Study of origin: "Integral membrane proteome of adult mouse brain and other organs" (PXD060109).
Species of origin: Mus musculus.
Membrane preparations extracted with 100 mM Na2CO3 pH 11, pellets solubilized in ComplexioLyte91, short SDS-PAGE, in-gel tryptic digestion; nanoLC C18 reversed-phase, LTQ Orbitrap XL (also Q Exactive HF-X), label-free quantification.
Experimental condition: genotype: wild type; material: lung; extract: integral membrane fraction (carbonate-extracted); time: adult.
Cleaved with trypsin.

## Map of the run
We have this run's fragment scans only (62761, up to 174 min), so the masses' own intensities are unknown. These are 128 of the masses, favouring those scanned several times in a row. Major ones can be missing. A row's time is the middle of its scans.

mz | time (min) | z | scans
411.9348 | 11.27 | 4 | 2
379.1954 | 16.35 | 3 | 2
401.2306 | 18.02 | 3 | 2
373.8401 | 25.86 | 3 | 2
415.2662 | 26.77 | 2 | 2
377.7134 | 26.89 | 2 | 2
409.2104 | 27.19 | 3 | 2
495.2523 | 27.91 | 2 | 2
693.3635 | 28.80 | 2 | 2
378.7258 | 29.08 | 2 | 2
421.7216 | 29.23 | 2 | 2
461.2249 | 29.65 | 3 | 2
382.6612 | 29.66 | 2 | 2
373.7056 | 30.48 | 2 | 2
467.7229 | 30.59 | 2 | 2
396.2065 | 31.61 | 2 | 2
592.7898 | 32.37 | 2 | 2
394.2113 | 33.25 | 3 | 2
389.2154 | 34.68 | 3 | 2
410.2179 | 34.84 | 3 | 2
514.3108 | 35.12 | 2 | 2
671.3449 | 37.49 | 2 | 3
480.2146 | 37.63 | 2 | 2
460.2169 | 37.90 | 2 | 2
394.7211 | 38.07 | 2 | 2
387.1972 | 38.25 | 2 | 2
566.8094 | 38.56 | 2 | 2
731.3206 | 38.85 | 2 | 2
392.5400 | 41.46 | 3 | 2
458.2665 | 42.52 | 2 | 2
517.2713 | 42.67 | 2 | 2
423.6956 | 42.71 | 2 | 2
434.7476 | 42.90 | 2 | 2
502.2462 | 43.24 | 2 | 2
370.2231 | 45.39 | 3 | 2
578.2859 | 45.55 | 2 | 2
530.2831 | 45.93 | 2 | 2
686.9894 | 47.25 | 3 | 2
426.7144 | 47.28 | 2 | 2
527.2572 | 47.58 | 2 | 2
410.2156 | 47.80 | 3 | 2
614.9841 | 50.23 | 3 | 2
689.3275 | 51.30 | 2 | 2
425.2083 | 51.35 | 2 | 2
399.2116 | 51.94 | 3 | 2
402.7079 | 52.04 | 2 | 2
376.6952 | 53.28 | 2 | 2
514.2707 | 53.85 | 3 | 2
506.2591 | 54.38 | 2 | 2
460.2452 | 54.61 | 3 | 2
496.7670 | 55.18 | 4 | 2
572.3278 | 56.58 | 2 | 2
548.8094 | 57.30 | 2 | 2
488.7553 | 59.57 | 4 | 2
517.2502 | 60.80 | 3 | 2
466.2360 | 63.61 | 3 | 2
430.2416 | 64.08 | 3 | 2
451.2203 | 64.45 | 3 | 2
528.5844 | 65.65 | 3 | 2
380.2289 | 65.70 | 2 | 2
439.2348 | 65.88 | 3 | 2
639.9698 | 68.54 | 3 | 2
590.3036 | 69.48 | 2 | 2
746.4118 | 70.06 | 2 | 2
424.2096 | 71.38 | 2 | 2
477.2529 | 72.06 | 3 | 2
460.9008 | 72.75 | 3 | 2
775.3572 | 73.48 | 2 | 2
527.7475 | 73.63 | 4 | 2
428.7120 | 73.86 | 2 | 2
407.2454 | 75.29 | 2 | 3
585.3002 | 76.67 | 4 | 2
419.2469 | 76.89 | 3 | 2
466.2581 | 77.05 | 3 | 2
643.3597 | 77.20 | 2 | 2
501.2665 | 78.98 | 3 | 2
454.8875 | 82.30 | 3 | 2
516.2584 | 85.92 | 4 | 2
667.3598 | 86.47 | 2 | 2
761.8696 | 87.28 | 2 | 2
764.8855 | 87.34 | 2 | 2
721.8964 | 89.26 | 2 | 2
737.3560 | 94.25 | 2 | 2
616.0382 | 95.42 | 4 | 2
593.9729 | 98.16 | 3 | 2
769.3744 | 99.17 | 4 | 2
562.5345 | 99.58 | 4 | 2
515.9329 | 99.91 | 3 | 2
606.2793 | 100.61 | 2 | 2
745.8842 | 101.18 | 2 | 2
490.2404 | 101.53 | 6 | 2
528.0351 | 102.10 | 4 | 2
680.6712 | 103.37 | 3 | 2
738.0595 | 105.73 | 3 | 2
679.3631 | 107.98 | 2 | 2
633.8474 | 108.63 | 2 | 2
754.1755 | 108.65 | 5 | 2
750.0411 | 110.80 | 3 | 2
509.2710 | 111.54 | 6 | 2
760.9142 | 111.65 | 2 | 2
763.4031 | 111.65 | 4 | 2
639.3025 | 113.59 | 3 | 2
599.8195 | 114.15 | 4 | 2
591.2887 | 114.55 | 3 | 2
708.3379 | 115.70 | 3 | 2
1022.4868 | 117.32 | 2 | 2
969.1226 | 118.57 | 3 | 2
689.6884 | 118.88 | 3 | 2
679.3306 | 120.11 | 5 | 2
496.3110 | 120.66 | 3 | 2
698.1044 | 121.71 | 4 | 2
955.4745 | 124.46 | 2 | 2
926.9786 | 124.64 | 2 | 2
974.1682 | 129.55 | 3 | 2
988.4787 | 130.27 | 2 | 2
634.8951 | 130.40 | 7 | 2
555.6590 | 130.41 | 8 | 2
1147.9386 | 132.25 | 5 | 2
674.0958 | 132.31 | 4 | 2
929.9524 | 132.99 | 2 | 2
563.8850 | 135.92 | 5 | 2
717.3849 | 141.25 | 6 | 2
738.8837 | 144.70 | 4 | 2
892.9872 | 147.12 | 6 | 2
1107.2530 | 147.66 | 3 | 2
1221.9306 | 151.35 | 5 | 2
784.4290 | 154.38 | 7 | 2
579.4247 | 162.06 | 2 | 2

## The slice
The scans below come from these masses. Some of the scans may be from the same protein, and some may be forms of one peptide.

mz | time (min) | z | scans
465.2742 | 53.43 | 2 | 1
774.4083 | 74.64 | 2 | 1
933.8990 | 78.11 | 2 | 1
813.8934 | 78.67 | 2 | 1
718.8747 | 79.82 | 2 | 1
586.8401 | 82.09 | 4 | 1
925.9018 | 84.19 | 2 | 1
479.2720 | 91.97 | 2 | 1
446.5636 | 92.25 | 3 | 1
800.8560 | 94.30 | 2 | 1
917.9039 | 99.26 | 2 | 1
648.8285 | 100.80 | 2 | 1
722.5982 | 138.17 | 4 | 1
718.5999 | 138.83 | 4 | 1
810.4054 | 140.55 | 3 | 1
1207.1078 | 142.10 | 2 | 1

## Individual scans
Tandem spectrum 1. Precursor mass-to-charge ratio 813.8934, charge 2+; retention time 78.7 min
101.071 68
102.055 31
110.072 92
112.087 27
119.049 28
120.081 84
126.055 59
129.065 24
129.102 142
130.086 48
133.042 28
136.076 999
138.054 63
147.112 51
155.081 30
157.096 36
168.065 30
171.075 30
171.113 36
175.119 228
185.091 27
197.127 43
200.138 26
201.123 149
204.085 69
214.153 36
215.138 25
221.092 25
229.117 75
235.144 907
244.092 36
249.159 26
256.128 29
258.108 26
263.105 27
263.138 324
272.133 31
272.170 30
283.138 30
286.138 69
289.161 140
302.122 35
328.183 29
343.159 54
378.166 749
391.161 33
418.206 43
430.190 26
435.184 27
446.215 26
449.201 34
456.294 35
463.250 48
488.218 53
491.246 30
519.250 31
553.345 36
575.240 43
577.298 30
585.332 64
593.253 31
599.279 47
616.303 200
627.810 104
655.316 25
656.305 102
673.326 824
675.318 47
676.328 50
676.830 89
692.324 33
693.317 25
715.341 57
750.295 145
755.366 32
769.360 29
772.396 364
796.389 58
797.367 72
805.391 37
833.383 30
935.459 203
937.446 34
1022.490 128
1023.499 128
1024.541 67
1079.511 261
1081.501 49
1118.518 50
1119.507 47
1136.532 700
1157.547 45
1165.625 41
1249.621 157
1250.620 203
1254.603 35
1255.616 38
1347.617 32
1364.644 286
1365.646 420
What each peak is: y1 +R at 175.12, y2 +N at 289.16, y3 +Q[+0.9840] at 418.21, y4 +T at 519.25, y5 +P at 616.30, y6 +G at 673.33, y7 +V at 772.40, y8 +Y at 935.46, y9 +S at 1022.49, y10 +G at 1079.51, y11 +G at 1136.53, y12 +L at 1249.62, y13 +D at 1364.64, b2 +YV at 263.14, b3 +D at 378.17, b4 +L at 491.25, b7 +GGS at 692.32, y2-NH3 at 272.13, y5-NH3 at 599.28, y6-H2O at 655.32, y6-NH3 at 656.31, y7-NH3 at 755.37, y11-H2O at 1118.52, y11-NH3 at 1119.51, y13-NH3 at 1347.62, a2 at 235.14, int. VG-CO at 129.10, int. GP at 155.08, int. VG at 157.10, int. LG at 171.11, int. DL-CO at 201.12, int. DL at 229.12, int. Q[+0.9840]N at 244.09, int. GPT at 256.13, int. DLG at 286.14, int. DLGG at 343.16, imm. R-NH3 at 112.09, imm. Y at 136.08, y9 M+1 at 1023.50, y12 M+1 at 1250.62, y13 M+1 at 1365.65
Assignment: YVDLGGSYVGPTQ[+0.9840]NR, probability 95%
Source protein: Amine oxidase [flavin-containing] B (Maob, Q8BW75)

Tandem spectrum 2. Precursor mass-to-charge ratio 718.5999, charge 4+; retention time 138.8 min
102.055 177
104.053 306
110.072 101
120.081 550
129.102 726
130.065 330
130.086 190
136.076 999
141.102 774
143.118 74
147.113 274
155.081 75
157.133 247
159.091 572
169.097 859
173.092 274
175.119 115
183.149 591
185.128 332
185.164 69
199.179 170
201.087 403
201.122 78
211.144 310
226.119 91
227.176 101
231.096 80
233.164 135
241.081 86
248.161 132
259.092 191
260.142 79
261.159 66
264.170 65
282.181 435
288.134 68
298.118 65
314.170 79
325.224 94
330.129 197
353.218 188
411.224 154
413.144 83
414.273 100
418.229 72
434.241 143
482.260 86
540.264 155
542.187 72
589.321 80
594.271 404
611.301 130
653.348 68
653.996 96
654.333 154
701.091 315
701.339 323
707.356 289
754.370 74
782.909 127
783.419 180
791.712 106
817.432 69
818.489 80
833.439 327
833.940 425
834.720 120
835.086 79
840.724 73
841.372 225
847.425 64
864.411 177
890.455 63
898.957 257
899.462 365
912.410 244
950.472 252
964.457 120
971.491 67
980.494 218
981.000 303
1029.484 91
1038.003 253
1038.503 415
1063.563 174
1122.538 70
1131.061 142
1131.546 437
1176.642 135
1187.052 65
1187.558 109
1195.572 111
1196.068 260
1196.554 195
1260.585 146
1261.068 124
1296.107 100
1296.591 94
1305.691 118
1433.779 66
What each peak is: y1 +K at 147.11, y2 +T at 248.16, y3 +W at 434.24, y4 +C[+57.0215] at 594.27, y5 +I at 707.36, y6++ +K at 418.23, y7 +D at 950.47, y8 +L at 1063.56, y9 +L at 1176.64, y10 +E at 1305.69, y10++ at 653.35, y11 +K at 1433.78, y12++ +M at 782.91, y13++ +T at 833.44, y14++ +M at 898.96, y15++ +Y at 980.49, y15+++ at 654.00, y16++ +D at 1038.00, y17+++ +W at 754.37, y18++ +E at 1195.57, b2 +AP at 169.10, b3 +L at 282.18, b4 +A at 353.22, b5 +E at 482.26, b6 +E at 611.30, b8 +WD at 912.41, y1-H2O at 129.10, y1-NH3 at 130.09, y6-H2O at 817.43, y14-NH3++ at 890.46, y15-H2O++ at 971.49, y16-NH3++ at 1029.48, y17-NH3++ at 1122.54, y18-NH3++ at 1187.05, b3-H2O at 264.17, a2 at 141.10, a4 at 325.22, int. LA-CO at 157.13, int. AE-CO at 173.09, int. PL-CO at 183.15, int. LA at 185.13, int. LL-CO at 199.18, int. AE at 201.09, int. PL at 211.14, int. LL at 227.18, int. EE-CO at 231.10, int. EE-H2O at 241.08, int. EE at 259.09, int. MK at 260.14, int. WT at 288.13, int. LAE at 314.17, int. AEE at 330.13, int. PLAE at 411.22, int. PLAEE at 540.26, imm. E at 102.06, imm. M at 104.05, imm. Y at 136.08, imm. W at 159.09, y15+++ M+1 at 654.33, y13++ M+1 at 833.94, y14++ M+1 at 899.46, y15++ M+1 at 981.00, y16++ M+1 at 1038.50, y18-NH3++ M+1 at 1187.56, y18++ M+1 at 1196.07
Assignment: APLAEEWDYMTMKELLDKIC[+57.0215]WTK, probability 99%
Source protein: Amine oxidase [flavin-containing] B (Maob, Q8BW75)

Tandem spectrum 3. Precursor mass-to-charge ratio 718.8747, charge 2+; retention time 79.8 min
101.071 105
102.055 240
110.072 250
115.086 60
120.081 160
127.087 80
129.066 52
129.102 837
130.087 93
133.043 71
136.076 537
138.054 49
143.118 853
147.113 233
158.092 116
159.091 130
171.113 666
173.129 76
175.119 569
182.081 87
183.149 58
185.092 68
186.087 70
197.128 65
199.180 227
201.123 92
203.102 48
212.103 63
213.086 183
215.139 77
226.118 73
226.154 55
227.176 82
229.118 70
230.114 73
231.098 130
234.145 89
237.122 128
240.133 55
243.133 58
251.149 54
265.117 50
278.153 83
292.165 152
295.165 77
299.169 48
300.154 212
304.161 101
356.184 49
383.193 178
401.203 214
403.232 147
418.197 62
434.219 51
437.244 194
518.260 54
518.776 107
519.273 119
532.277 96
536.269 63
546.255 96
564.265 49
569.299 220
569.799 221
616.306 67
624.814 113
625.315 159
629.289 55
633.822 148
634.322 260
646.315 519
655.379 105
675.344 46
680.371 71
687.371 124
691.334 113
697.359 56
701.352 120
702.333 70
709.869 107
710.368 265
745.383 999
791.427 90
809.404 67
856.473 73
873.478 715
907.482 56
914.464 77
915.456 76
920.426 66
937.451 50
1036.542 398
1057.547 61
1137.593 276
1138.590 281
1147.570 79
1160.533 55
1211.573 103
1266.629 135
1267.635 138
What each peak is: y1 +R at 175.12, y2 +E at 304.16, y3 +V at 403.23, y4 +E at 532.28, y5 +N at 646.32, y6 +V at 745.38, y7 +K at 873.48, y7++ at 437.24, y8 +Y at 1036.54, y8++ at 518.78, y9 +T at 1137.59, y9++ at 569.30, y10 +E at 1266.63, y10++ at 633.82, b2 +GL at 171.11, b3 +E at 300.15, b4 +T at 401.20, b5 +Y at 564.27, b7 +KV at 791.43, y1-NH3 at 158.09, y5-NH3 at 629.29, y10-H2O++ at 624.81, y10-NH3++ at 625.32, b4-H2O at 383.19, b5-H2O at 546.26, b6-NH3 at 675.34, a2 at 143.12, a5 at 536.27, prec-H2O++ at 709.87, prec-NH3++ at 710.37, int. EV-CO at 201.12, int. ET-CO at 203.10, int. ET-H2O at 213.09, int. LE-CO at 215.14, int. EV at 229.12, int. ET at 231.10, int. TY-CO at 237.12, int. LE at 243.13, int. TY at 265.12, int. YK at 292.17, imm. E at 102.06, imm. Y at 136.08, y8++ M+1 at 519.27, y9++ M+1 at 569.80, y9 M+1 at 1138.59, y10 M+1 at 1267.64
Assignment: GLETYKVNEVER, probability 99%
Source protein: Amine oxidase [flavin-containing] B (Maob, Q8BW75)

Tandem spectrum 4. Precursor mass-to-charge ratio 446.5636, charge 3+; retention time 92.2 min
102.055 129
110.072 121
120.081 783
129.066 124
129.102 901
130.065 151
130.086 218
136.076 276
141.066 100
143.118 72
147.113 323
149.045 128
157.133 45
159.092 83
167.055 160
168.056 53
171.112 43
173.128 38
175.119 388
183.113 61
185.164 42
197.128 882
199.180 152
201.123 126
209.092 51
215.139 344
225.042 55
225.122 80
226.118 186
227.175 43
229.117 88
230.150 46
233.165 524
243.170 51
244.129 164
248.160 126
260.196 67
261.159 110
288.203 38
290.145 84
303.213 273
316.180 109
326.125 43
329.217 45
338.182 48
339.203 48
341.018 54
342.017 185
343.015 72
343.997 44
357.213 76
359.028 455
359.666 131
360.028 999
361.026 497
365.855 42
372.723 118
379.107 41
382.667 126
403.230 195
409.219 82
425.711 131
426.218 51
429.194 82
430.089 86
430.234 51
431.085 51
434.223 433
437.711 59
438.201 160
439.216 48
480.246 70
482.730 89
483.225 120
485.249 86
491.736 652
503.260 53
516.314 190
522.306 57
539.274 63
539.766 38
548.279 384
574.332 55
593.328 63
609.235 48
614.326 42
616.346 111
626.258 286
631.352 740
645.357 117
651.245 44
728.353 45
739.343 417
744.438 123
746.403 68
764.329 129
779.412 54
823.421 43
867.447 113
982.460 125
What each peak is: y1 +K at 147.11, y2 +T at 248.16, y4 +C[+57.0215]W[+31.9898] at 626.26, y5 +I at 739.34, y6 +K at 867.45, y6++ at 434.22, y7 +D at 982.46, y7++ at 491.74, y8++ +L at 548.28, y8+++ at 365.86, y1-H2O at 129.10, y1-NH3 at 130.09, y2-H2O at 230.15, y4-NH3 at 609.24, y6-NH3++ at 425.71, y7-H2O++ at 482.73, y7-NH3++ at 483.23, y8-H2O++ at 539.27, y8-NH3++ at 539.77, b2-H2O at 225.12, a1 at 102.06, a2 at 215.14, int. LDK at 357.21, imm. W at 159.09
Assignment: ELLDKIC[+57.0215]W[+31.9898]TK, probability 90%
Source protein: Amine oxidase [flavin-containing] B (Maob, Q8BW75)

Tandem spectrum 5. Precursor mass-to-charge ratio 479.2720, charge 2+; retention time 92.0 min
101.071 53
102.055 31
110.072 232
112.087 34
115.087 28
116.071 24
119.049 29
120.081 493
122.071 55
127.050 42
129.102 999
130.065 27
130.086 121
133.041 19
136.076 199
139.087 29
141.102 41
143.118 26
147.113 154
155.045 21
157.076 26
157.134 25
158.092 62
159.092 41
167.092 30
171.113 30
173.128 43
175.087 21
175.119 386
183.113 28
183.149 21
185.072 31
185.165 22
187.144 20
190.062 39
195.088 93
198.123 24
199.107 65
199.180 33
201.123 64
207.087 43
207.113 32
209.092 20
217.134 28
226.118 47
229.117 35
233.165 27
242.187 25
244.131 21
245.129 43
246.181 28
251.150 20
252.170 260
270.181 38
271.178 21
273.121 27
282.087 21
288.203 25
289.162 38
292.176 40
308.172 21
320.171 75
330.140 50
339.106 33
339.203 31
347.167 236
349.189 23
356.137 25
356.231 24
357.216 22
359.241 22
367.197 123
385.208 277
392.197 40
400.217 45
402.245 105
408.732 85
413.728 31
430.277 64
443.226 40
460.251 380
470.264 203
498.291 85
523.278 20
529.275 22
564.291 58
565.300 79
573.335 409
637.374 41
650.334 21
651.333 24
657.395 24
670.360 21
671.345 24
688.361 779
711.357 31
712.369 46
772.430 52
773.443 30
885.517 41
What each peak is: y1 +R at 175.12, y3 +GD at 347.17, y4 +L at 460.25, y5 +I at 573.34, y6 +D at 688.36, y7++ +K at 408.73, b2 +[+27.9949]-IK at 270.18, b3 +D at 385.21, b4 +I at 498.29, y1-NH3 at 158.09, y2-NH3 at 273.12, y3-NH3 at 330.14, y4-NH3 at 443.23, y7-NH3++ at 400.22, b2-H2O at 252.17, b3-H2O at 367.20, a2 at 242.19, a3 at 357.22, prec-H2O++ at 470.26, int. LG-CO at 143.12, int. LG at 171.11, int. DI-CO at 201.12, int. DI at 229.12, int. KD at 244.13, imm. R-NH3 at 112.09
Assignment: [+27.9949]-IKDILGDR, probability 90%
Source protein: Amine oxidase [flavin-containing] B (Maob, Q8BW75)

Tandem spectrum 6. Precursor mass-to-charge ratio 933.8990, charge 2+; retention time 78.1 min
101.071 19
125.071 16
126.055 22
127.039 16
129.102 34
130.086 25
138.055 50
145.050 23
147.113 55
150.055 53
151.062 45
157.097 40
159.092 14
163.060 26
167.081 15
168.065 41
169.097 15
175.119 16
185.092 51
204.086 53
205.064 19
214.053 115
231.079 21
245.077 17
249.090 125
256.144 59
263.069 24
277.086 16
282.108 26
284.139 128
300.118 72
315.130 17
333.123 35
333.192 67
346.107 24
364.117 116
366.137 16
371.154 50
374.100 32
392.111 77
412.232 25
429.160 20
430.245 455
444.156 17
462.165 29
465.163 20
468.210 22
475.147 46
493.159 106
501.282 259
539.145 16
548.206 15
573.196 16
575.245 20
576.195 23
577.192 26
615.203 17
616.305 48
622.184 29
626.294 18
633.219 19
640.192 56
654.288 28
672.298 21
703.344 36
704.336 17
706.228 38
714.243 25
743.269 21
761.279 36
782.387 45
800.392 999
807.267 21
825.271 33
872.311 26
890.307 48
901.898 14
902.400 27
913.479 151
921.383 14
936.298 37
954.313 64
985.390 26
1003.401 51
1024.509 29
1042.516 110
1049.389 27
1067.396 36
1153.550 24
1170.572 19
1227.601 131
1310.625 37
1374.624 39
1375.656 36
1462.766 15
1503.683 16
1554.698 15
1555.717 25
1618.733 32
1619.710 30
What each peak is: y1 +K at 147.11, y2 +W at 333.19, y3 +P at 430.25, y4 +A at 501.28, y5 +D at 616.31, y6 +S at 703.34, y7 +P at 800.39, y8 +I at 913.48, y9 +E at 1042.52, y10 +Q at 1170.57, y11 +G at 1227.60, y12 +M[+15.9949] at 1374.62, y13 +E at 1503.68, y14 +D at 1618.73, b2 +TM[+15.9949] at 249.09, b3 +D at 364.12, b4 +E at 493.16, b5 +M[+15.9949] at 640.19, b7 +GQ at 825.27, b8 +E at 954.31, b9 +I at 1067.40, y1-H2O at 129.10, y1-NH3 at 130.09, y3-H2O at 412.23, y7-H2O at 782.39, y9-H2O at 1024.51, y10-NH3 at 1153.55, y14-CH4SO at 1554.70, b2-CH4SO at 185.09, b2-H2O at 231.08, b3-CH4SO at 300.12, b3-H2O at 346.11, b4-CH4SO at 429.16, b4-H2O at 475.15, b5-CH4SO at 576.20, b5-H2O at 622.18, b6-CH4SO at 633.22, b7-CH4SO at 761.28, b7-H2O at 807.27, b8-H2O at 936.30, b9-CH4SO at 1003.40, b9-H2O at 1049.39, a4 at 465.16, prec-CH4SO++ at 901.90, int. AP at 169.10, int. M[+15.9949]G at 205.06, int. DE at 245.08, int. PW-CO at 256.14, int. M[+15.9949]D at 263.07, int. EM[+15.9949] at 277.09, int. PW at 284.14, int. GQE at 315.13, int. M[+15.9949]GQ at 333.12, int. PSDA at 371.15, int. M[+15.9949]DE-H2O at 374.10, int. M[+15.9949]DE at 392.11, int. EM[+15.9949]GQ at 462.17, int. PSDAP at 468.21, int. M[+15.9949]DEM[+15.9949] at 539.15, int. PSDAPW at 654.29, imm. Q at 101.07, imm. W at 159.09, prec-CH4SO++ M+1 at 902.40
Assignment: TM[+15.9949]DEM[+15.9949]GQEIPSDAPWK, probability 99%
Source protein: Amine oxidase [flavin-containing] B (Maob, Q8BW75)

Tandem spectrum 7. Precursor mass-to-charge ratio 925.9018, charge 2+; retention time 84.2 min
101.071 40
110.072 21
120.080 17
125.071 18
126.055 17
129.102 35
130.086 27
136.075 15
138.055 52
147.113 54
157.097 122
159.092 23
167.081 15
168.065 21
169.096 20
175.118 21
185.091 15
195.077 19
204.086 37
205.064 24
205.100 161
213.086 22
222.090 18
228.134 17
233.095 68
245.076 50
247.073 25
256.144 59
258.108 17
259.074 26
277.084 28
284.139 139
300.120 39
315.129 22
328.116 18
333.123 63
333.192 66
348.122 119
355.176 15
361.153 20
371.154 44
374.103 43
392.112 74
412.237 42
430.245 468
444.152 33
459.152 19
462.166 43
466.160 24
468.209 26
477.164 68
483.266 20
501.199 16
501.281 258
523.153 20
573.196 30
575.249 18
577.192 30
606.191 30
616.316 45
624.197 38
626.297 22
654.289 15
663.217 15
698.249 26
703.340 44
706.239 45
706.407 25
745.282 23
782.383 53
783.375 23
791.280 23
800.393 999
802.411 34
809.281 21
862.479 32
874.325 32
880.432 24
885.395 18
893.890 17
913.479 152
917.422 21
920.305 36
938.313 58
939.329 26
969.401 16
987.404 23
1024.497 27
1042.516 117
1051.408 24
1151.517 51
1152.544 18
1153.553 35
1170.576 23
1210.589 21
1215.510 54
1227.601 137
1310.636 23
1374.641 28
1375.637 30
Against scan 6, this peptide measures about 15.99 Da lighter. Recurring here: that scan's y4, y6, y7, y8, y9, y10, y11 and y12. Moved by the same mass: scan 6's b2 to 233.10, b3 to 348.12, b4 to 477.16, b5 to 624.20, b7 to 809.28.
What each peak is: y1 +K at 147.11, y2 +W at 333.19, y3 +P at 430.25, y4 +A at 501.28, y6 +SD at 703.34, y7 +P at 800.39, y8 +I at 913.48, y9 +E at 1042.52, y10 +Q at 1170.58, y11 +G at 1227.60, y12 +M[+15.9949] at 1374.64, b2 +TM at 233.10, b3 +D at 348.12, b4 +E at 477.16, b5 +M[+15.9949] at 624.20, b7 +GQ at 809.28, b8 +E at 938.31, b9 +I at 1051.41, y1-H2O at 129.10, y1-NH3 at 130.09, y3-H2O at 412.24, y7-H2O at 782.38, y10-NH3 at 1153.55, y12-CH4SO at 1310.64, b4-H2O at 459.15, b5-H2O at 606.19, b6-H2O at 663.22, b7-CH4SO at 745.28, b8-CH4SO at 874.33, b8-H2O at 920.31, b9-CH4SO at 987.40, a2 at 205.10, int. PS-CO at 157.10, int. PS-H2O at 167.08, int. AP at 169.10, int. PS at 185.09, int. M[+15.9949]G at 205.06, int. DE at 245.08, int. MD at 247.07, int. PW-CO at 256.14, int. QE at 258.11, int. EM[+15.9949]-H2O at 259.07, int. EM[+15.9949] at 277.08, int. PW at 284.14, int. PSD at 300.12, int. GQE at 315.13, int. M[+15.9949]GQ at 333.12, int. APW at 355.18, int. PSDA at 371.15, int. DEM[+15.9949]-H2O at 374.10, int. DEM[+15.9949] at 392.11, int. EM[+15.9949]GQ at 462.17, int. PSDAP at 468.21, int. MDEM[+15.9949] at 523.15, int. PSDAPW at 654.29, imm. Q at 101.07, imm. W at 159.09, y12 M+1 at 1375.64
Assignment: TMDEM[+15.9949]GQEIPSDAPWK, probability 99%
Source protein: Amine oxidase [flavin-containing] B (Maob, Q8BW75)

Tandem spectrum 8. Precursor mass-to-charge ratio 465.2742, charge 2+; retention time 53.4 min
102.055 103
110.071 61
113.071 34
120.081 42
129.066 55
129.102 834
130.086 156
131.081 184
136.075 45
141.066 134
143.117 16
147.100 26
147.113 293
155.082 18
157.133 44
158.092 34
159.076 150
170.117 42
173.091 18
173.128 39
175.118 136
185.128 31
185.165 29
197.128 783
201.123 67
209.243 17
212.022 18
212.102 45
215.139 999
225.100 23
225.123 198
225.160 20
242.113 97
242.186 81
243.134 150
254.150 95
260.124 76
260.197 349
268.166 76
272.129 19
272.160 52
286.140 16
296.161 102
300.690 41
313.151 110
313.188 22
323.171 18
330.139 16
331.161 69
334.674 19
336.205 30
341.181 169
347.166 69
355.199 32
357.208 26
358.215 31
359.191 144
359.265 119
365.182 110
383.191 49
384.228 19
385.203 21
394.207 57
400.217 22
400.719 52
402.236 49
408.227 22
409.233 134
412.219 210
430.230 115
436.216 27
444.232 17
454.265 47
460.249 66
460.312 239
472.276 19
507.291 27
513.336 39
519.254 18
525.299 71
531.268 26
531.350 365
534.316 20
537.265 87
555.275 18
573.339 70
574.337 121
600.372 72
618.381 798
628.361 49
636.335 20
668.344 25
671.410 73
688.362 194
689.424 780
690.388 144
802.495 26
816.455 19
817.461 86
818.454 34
Against scan 5, the neutral mass is about 28.00 Da lighter. Shared peaks include scan 5's y1, y3, y4, y5 and y6. Shifted by that mass: scan 5's b2 to 242.19, b3 to 357.21.
What each peak is: y1 +R at 175.12, y3 +GD at 347.17, y4 +L at 460.25, y5 +I at 573.34, y6 +D at 688.36, y7 +K at 816.46, b2 +IK at 242.19, b3 +D at 357.21, y1-NH3 at 158.09, y3-NH3 at 330.14, y7-NH3++ at 400.22, b2-NH3 at 225.16
Assignment: IKDILGDR, probability 90%
Source protein: Amine oxidase [flavin-containing] B (Maob, Q8BW75)

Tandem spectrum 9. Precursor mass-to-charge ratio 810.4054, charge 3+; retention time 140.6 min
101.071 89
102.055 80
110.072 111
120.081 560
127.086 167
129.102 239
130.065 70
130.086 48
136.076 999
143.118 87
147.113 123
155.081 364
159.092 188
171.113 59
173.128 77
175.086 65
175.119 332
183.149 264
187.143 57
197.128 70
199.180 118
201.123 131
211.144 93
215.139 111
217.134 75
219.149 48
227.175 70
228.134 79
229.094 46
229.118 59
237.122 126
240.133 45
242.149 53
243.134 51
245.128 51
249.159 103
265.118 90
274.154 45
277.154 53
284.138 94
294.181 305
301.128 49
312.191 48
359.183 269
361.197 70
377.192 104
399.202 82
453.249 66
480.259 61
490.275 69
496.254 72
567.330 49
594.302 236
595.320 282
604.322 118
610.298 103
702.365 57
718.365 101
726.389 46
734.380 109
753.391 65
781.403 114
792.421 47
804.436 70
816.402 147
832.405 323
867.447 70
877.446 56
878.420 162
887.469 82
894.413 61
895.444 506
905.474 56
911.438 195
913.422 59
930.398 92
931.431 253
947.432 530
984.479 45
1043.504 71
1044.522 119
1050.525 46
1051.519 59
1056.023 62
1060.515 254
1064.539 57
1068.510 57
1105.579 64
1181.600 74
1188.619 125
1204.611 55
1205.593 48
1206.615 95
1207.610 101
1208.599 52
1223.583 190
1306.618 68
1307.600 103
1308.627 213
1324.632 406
What each peak is: y1 +R at 175.12, y2 +W[+15.9949] at 377.19, y3 +L at 490.28, y4 +N at 604.32, y5 +N at 718.37, y6 +N at 832.41, y7 +D at 947.43, y8 +L at 1060.52, y9 +Y at 1223.58, y10 +T at 1324.63, y17++ at 1064.54, b2 +GP at 155.08, b4 +FP at 399.20, b5 +P at 496.25, b6 +V at 595.32, b7 +W at 781.40, b8 +N at 895.44, b10 +PI at 1105.58, b11 +T at 1206.62, y2-H2O at 359.18, y7-NH3 at 930.40, y10-H2O at 1306.62, y10-NH3 at 1307.60, y13-NH3++ at 816.40, y17-NH3++ at 1056.02, b3-H2O at 284.14, b8-H2O at 877.45, b8-NH3 at 878.42, b11-H2O at 1188.62, a2 at 127.09, a3 at 274.15, a6 at 567.33, a8 at 867.45, int. PI-CO at 183.15, int. IT-CO at 187.14, int. PV at 197.13, int. LD-CO at 201.12, int. PI at 211.14, int. IT at 215.14, int. PF-CO at 217.13, int. NL at 228.13, int. NN at 229.09, int. LD at 229.12, int. TY-CO at 237.12, int. PF at 245.13, int. YL-CO at 249.16, int. TY at 265.12, int. YL at 277.15, int. PPV at 294.18, int. WN at 301.13, int. PIT at 312.19, int. PPVW at 480.26, int. PPVWN at 594.30, imm. F at 120.08, imm. Y at 136.08, imm. W at 159.09, b11 M+1 at 1207.61
Assignment: GPFPPVWNPITYLDNNNLW[+15.9949]R, probability 75%
Source protein: Amine oxidase [flavin-containing] B (Maob, Q8BW75), if the peptide is right

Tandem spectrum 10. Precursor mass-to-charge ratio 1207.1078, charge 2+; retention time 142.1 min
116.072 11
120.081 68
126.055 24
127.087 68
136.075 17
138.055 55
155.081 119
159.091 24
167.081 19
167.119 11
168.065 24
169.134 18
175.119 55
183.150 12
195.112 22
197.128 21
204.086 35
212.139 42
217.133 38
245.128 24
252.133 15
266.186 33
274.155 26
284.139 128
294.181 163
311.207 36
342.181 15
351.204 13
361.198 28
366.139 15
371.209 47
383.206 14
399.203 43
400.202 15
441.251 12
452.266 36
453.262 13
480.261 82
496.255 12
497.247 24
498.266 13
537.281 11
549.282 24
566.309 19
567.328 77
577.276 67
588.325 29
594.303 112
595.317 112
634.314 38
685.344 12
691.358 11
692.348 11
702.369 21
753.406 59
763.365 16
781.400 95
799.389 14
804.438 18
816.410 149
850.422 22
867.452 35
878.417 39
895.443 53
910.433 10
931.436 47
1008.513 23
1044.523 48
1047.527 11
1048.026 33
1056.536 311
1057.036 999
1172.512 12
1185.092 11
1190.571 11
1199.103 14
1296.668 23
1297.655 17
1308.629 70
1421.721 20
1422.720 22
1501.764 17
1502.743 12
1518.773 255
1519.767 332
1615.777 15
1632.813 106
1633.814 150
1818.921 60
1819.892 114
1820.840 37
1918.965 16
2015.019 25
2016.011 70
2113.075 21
What each peak is: y1 +R at 175.12, y2 +W at 361.20, y4 +NL at 588.33, y5 +N at 702.37, y6 +N at 816.41, y7 +D at 931.44, y8 +L at 1044.52, y10 +TY at 1308.63, y11 +I at 1421.72, y12 +P at 1518.77, y13 +N at 1632.81, y16 +PVW at 2015.02, y17++ +P at 1056.54, b2 +GP at 155.08, b4 +FP at 399.20, b5 +P at 496.26, b6 +V at 595.32, b7 +W at 781.40, b8 +N at 895.44, y5-NH3 at 685.34, y6-NH3 at 799.39, y9-NH3 at 1190.57, y13-NH3 at 1615.78, y17-H2O++ at 1047.53, y17-NH3++ at 1048.03, b3-H2O at 284.14, b8-NH3 at 878.42, a2 at 127.09, a3 at 274.16, a4 at 371.21, a6 at 567.33, a7 at 753.41, a8 at 867.45, int. PPV at 294.18, int. PFP at 342.18, int. PVW at 383.21, int. FPPV at 441.25, int. PPVW at 480.26, int. PVWN at 497.25, int. PPVWN at 594.30, int. PPVWNP at 691.36, imm. F at 120.08, imm. Y at 136.08, imm. W at 159.09, y11 M+1 at 1422.72, y12 M+1 at 1519.77, y13 M+1 at 1633.81
Assignment: GPFPPVWNPITYLDNNNLWR, probability 99%
Source protein: Amine oxidase [flavin-containing] B (Maob, Q8BW75)

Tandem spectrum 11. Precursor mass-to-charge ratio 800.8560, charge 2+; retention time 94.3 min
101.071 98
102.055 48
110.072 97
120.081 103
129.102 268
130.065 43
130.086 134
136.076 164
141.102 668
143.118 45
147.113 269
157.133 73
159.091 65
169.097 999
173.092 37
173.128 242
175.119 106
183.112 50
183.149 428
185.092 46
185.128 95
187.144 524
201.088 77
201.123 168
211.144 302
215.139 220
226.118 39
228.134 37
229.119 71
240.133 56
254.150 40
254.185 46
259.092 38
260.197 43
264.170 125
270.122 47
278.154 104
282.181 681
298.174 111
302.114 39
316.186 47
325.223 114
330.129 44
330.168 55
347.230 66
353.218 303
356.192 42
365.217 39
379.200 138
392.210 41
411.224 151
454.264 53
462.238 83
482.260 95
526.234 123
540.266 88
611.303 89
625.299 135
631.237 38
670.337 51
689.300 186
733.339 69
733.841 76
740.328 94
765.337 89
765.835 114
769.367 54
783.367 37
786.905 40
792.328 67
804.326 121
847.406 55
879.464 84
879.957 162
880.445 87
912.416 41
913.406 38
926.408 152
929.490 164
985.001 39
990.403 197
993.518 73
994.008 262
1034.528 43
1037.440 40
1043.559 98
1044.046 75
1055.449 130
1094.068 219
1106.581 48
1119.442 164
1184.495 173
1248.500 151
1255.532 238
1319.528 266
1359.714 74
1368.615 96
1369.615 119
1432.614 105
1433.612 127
Relative to scan 2, this peptide measures about 1270.67 Da lighter. The peaks in common include that scan's b2, b3, b4, b5, b6, b8 and y1.
What each peak is: y1 +K at 147.11, y2 +M at 278.15, y3 +T at 379.20, y4 +M[+15.9949] at 526.23, y5 +Y at 689.30, y6 +D at 804.33, y7 +W at 990.40, y8 +E at 1119.44, y9 +E at 1248.50, y10 +A at 1319.53, y11 +L at 1432.61, y12++ +P at 765.34, b2 +AP at 169.10, b3 +L at 282.18, b4 +A at 353.22, b5 +E at 482.26, b6 +E at 611.30, b8 +WD at 912.42, y1-H2O at 129.10, y1-NH3 at 130.09, y4-CH4SO at 462.24, y5-CH4SO at 625.30, y6-CH4SO at 740.33, y7-CH4SO at 926.41, y8-CH4SO at 1055.45, y9-CH4SO at 1184.50, y10-CH4SO at 1255.53, y11-CH4SO at 1368.62, y12-CH4SO++ at 733.34, b3-H2O at 264.17, a2 at 141.10, a3 at 254.19, a4 at 325.22, a5 at 454.26, int. LA-CO at 157.13, int. AE-CO at 173.09, int. PL-CO at 183.15, int. LA at 185.13, int. AE at 201.09, int. PL at 211.14, int. EE at 259.09, int. WD at 302.11, int. AEE at 330.13, int. PLAE at 411.22, int. PLAEE at 540.27, imm. E at 102.06, imm. Y at 136.08, imm. W at 159.09, y12-CH4SO++ M+1 at 733.84, y12++ M+1 at 765.84, y11-CH4SO M+1 at 1369.62, y11 M+1 at 1433.61
Assignment: APLAEEWDYM[+15.9949]TMK, probability 99%
Source protein: Amine oxidase [flavin-containing] B (Maob, Q8BW75)

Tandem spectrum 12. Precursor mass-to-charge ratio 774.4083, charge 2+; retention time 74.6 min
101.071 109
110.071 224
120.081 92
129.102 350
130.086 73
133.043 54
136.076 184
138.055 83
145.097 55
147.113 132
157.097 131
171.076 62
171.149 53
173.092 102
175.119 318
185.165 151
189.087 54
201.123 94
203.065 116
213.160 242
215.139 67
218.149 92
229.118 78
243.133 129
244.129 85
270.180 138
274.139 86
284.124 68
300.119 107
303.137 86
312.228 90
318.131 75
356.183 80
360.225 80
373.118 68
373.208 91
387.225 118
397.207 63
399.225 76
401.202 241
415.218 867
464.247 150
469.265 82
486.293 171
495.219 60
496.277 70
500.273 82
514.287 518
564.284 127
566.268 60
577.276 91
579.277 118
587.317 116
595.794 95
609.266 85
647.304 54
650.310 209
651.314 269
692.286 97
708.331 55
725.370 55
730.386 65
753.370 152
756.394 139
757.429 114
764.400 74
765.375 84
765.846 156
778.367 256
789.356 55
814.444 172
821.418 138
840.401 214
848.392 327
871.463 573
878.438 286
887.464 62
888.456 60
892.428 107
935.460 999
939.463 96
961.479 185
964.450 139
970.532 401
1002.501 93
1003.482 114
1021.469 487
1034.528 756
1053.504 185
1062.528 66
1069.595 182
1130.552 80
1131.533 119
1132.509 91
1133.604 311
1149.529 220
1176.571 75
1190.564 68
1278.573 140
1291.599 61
What each peak is: y1 +K at 147.11, y2 +A at 218.15, y4 +AA at 360.23, y6 +GM[+15.9949] at 564.28, y7 +S at 651.31, y8 +I at 764.40, y9 +G at 821.42, y10 +G at 878.44, y11 +G at 935.46, y12 +V at 1034.53, y13 +V at 1133.60, b2 +SD at 203.07, b4 +VI at 415.22, b5 +V at 514.29, y1-H2O at 129.10, y1-NH3 at 130.09, y2-NH3 at 201.12, y7-CH4SO at 587.32, y10-CH4SO at 814.44, y11-CH4SO at 871.46, y12-CH4SO at 970.53, y13-CH4SO at 1069.60, b3-H2O at 284.12, b4-H2O at 397.21, b5-H2O at 496.28, a3 at 274.14, a4 at 387.23, a5 at 486.29, int. VIV at 312.23
Assignment: SDVIVVGGGISGM[+15.9949]AAAK, probability 99%
Source protein: Amine oxidase [flavin-containing] B (Maob, Q8BW75)
Probable co-eluting peptide: DLEHNVSPGYNFR/2 at m/z 774.36, with y1 at 175.12, b2 at 229.12, b4 at 495.22, b5 at 609.27, b6 at 708.33, y6 at 753.37, y7 at 840.40, y8 at 939.46, y9 at 1053.50, y10 at 1190.56

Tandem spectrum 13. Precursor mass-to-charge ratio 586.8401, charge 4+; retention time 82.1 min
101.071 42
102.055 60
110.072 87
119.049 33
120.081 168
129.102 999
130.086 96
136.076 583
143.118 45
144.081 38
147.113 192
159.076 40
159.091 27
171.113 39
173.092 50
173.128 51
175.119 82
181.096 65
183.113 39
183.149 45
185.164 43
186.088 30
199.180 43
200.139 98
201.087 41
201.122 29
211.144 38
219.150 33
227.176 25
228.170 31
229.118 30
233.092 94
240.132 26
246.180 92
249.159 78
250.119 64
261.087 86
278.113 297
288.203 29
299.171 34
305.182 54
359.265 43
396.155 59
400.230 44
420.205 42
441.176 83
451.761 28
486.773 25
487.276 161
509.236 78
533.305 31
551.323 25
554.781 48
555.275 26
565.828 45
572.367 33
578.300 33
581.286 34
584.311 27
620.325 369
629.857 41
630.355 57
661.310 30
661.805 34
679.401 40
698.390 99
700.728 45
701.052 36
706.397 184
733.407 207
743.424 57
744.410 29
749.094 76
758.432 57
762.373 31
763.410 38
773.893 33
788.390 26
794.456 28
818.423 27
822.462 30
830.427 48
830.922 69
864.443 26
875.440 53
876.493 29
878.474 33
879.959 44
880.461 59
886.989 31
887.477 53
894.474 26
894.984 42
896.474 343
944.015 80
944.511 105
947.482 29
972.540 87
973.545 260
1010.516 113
What each peak is: y1 +K at 147.11, y2 +V at 246.18, y3 +I at 359.27, y5 +NV at 572.37, y7 +GE at 758.43, y13++ at 733.41, y18+++ at 706.40, y19+++ +K at 749.09, b2 +VK at 228.17, b11++ at 679.40, b12++ +Q at 743.42, b14++ +TG at 822.46, b15++ +E at 886.99, b16++ +N at 944.02, y1-H2O at 129.10, y1-NH3 at 130.09, b2-NH3 at 211.14, b15-NH3++ at 878.47, imm. Q at 101.07, imm. E at 102.06, imm. H at 110.07, b16++ M+1 at 944.51
Assignment: VKLE[+57.0215]RPVIHIDQTGENVIVK, probability 25%; or VKLERPVIH[+57.0215]IDQTGENVIVK, probability 25%; or VK[+57.0215]LERPVIHIDQTGENVIVK, probability 10%; or VKLERPVIHID[+57.0215]QTGENVIVK, probability 5%
Source protein: Amine oxidase [flavin-containing] B (Maob, Q8BW75), if the peptide is right

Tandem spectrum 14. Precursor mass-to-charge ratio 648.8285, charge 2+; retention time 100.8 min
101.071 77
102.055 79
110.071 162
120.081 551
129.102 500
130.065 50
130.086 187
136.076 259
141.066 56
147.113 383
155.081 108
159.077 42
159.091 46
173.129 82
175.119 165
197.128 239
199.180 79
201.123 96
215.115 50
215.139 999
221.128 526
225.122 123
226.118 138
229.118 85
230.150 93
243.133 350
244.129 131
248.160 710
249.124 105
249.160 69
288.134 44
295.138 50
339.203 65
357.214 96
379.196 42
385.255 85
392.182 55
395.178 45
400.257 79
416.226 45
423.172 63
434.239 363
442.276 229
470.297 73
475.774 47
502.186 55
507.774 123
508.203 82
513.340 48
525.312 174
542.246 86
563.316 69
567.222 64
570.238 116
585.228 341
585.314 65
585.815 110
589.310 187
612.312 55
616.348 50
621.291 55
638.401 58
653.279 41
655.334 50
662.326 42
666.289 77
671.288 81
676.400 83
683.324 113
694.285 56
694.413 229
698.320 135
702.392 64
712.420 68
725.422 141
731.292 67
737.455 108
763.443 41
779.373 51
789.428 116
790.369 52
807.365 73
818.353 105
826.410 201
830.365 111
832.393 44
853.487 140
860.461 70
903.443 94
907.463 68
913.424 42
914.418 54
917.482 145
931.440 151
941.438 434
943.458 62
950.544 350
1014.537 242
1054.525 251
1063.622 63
Compared with scan 4, the neutral mass is about 41.03 Da lighter. Shared peaks include that scan's y1 and y2. Moved by the same mass: scan 4's y4 to 585.23, y5 to 698.32, y6 to 826.41, y7 to 941.44.
What each peak is: y1 +K at 147.11, y2 +T at 248.16, y3 +W at 434.24, y4 +C[+47.9847] at 585.23, y5 +I at 698.32, y6 +K at 826.41, y7 +D at 941.44, y8 +L at 1054.53, b2 +EL at 243.13, b6 at 712.42, y1-H2O at 129.10, y1-NH3 at 130.09, y2-H2O at 230.15, y3-H2O at 416.23, y4-H2O at 567.22, b2-H2O at 225.12, b6-H2O at 694.41, a1 at 102.06, a2 at 215.14, int. LDK at 357.21, int. LLDK at 470.30, int. DKIC[+47.9847] at 508.20, imm. W at 159.09
Assignment: ELLDKIC[+47.9847]WTK, probability 90%
Source protein: Amine oxidase [flavin-containing] B (Maob, Q8BW75)

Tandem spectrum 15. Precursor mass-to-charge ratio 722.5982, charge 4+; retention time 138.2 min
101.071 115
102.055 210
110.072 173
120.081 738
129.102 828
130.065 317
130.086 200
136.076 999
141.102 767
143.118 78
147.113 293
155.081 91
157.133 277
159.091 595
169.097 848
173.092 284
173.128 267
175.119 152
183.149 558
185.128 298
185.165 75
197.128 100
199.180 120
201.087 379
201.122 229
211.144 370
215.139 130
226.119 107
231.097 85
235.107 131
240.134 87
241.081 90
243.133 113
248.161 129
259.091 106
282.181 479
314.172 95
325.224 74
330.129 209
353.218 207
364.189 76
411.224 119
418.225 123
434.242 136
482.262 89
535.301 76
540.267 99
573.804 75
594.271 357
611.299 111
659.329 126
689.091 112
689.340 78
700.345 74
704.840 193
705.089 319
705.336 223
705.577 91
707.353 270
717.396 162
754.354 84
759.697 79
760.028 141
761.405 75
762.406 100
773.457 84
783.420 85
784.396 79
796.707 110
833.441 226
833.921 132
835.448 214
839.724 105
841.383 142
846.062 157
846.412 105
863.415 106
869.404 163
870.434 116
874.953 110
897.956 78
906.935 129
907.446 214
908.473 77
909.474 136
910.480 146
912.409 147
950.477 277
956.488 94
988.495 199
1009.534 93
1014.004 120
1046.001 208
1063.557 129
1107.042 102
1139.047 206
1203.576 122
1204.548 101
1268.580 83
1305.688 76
Compared with scan 2, this peptide measures about 15.99 Da heavier. The peaks in common include scan 2's y3, y4, y5, y6++, y7, y8, y10 and y13++. Moved by the same mass, divided by the ion's charge: that scan's y15++ to 988.50, y15+++ to 659.33, y16++ to 1046.00, y17+++ to 759.70, y18++ to 1203.58.
What each peak is: y1 +K at 147.11, y2 +T at 248.16, y3 +W at 434.24, y4 +C[+57.0215] at 594.27, y5 +I at 707.35, y6 +K at 835.45, y6++ at 418.23, y7 +D at 950.48, y8 +L at 1063.56, y10 +EL at 1305.69, y11++ +K at 717.40, y13++ +TM at 833.44, y15++ +YM[+15.9949] at 988.50, y15+++ at 659.33, y16++ +D at 1046.00, y17++ +W at 1139.05, y17+++ at 759.70, y18++ +E at 1203.58, y20+++ +AE at 869.40, y22++++ +PL at 704.84, b2 +AP at 169.10, b3 +L at 282.18, b4 +A at 353.22, b5 +E at 482.26, b6 +E at 611.30, b8 +WD at 912.41, y1-H2O at 129.10, y1-NH3 at 130.09, y5-H2O at 689.34, y14-H2O++ at 897.96, y15-CH4SO++ at 956.49, y16-CH4SO++ at 1014.00, y17-CH4SO++ at 1107.04, a2 at 141.10, a4 at 325.22, int. LA-CO at 157.13, int. AE-CO at 173.09, int. PL-CO at 183.15, int. LA at 185.13, int. AE at 201.09, int. PL at 211.14, int. EL-CO at 215.14, int. EE-CO at 231.10, int. EE-H2O at 241.08, int. EL at 243.13, int. EE at 259.09, int. LAE at 314.17, int. AEE at 330.13, int. PLAE at 411.22, int. PLAEE at 540.27, imm. E at 102.06, imm. Y at 136.08, imm. W at 159.09, y22++++ M+1 at 705.09, y22++++ M+2 at 705.34, y17+++ M+1 at 760.03
Assignment: APLAEEWDYM[+15.9949]TMKELLDKIC[+57.0215]WTK, probability 95%
Source protein: Amine oxidase [flavin-containing] B (Maob, Q8BW75)

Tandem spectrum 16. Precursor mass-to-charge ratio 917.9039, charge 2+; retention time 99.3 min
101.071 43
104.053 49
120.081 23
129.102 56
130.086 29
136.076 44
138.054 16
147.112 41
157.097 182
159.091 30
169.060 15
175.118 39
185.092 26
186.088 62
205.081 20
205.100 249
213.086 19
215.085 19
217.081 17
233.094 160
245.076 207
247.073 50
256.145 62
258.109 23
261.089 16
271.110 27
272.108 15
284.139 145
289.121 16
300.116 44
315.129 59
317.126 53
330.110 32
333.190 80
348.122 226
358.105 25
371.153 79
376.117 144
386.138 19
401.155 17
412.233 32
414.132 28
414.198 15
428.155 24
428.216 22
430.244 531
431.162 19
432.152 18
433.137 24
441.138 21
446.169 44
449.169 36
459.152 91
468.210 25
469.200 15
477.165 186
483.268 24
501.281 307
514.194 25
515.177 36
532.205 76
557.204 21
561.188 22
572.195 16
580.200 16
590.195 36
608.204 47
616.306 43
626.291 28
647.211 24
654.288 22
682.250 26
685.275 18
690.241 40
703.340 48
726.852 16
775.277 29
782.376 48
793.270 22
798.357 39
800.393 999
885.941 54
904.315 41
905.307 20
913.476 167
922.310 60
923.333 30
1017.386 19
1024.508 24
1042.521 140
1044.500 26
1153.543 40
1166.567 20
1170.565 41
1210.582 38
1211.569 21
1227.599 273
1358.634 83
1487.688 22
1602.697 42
Relative to scan 7, this peptide measures about 16.00 Da lighter. The peaks in common include that scan's y3, y4, y6, y7, y8, y9, y10 and y11. Shifted by that mass: that scan's b5 to 608.20, y12 to 1358.63.
What each peak is: y1 +K at 147.11, y2 +W at 333.19, y3 +P at 430.24, y4 +A at 501.28, y5 +D at 616.31, y6 +S at 703.34, y7 +P at 800.39, y8 +I at 913.48, y9 +E at 1042.52, y10 +Q at 1170.57, y11 +G at 1227.60, y12 +M at 1358.63, y13 +E at 1487.69, y14 +D at 1602.70, b2 +TM at 233.09, b3 +D at 348.12, b4 +E at 477.17, b5 +M at 608.20, y1-H2O at 129.10, y1-NH3 at 130.09, y3-H2O at 412.23, y4-H2O at 483.27, y7-H2O at 782.38, y9-H2O at 1024.51, y10-NH3 at 1153.54, y11-NH3 at 1210.58, b2-H2O at 215.09, b3-H2O at 330.11, b4-H2O at 459.15, b5-H2O at 590.20, b6-H2O at 647.21, b7-H2O at 775.28, b8-H2O at 904.32, b8-NH3 at 905.31, a2 at 205.10, a4 at 449.17, int. PS-CO at 157.10, int. PS at 185.09, int. GQ at 186.09, int. DE-CO at 217.08, int. DE at 245.08, int. MD at 247.07, int. PW-CO at 256.15, int. QE at 258.11, int. EM at 261.09, int. PW at 284.14, int. PSD at 300.12, int. GQE at 315.13, int. MGQ at 317.13, int. MDE-H2O at 358.11, int. PSDA at 371.15, int. MDE at 376.12, int. GQEI at 428.22, int. DEMG at 433.14, int. EMGQ at 446.17, int. PSDAP at 468.21, int. PSDAPW at 654.29, imm. Q at 101.07, imm. M at 104.05, imm. W at 159.09
Assignment: TMDEMGQEIPSDAPWK, probability 99%
Source protein: Amine oxidase [flavin-containing] B (Maob, Q8BW75)

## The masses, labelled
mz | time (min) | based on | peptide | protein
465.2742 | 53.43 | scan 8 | IKDILGDR | Maob
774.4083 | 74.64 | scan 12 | SDVIVVGGGISGM[+15.9949]AAAK | Maob
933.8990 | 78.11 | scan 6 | TM[+15.9949]DEM[+15.9949]GQEIPSDAPWK | Maob
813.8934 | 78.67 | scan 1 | YVDLGGSYVGPTQ[+0.9840]NR | Maob
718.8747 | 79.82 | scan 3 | GLETYKVNEVER | Maob
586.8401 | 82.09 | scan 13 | VKLE[+57.0215]RPVIHIDQTGENVIVK (only a guess) | Maob, if the peptide is right
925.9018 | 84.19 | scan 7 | TMDEM[+15.9949]GQEIPSDAPWK | Maob
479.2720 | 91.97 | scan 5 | [+27.9949]-IKDILGDR | Maob
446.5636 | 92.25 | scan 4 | ELLDKIC[+57.0215]W[+31.9898]TK | Maob
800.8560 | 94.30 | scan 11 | APLAEEWDYM[+15.9949]TMK | Maob
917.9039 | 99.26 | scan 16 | TMDEMGQEIPSDAPWK | Maob
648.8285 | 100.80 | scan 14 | ELLDKIC[+47.9847]WTK | Maob
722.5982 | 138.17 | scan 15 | APLAEEWDYM[+15.9949]TMKELLDKIC[+57.0215]WTK | Maob
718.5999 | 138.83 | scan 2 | APLAEEWDYMTMKELLDKIC[+57.0215]WTK | Maob
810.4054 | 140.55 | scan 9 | GPFPPVWNPITYLDNNNLW[+15.9949]R (uncertain) | Maob, if the peptide is right
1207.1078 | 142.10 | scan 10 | GPFPPVWNPITYLDNNNLWR | Maob

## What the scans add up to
- Scans 1, 2, 3, 4, 5, 6, 7, 8, 10, 11, 12, 14, 15 and 16: 9 peptides of Amine oxidase [flavin-containing] B (Maob, Q8BW75). These scans cover residues 5-21, 53-67, 76-87, 101-159 and 221-228 of its 520 residues. Scans 9 and 13 may belong here too.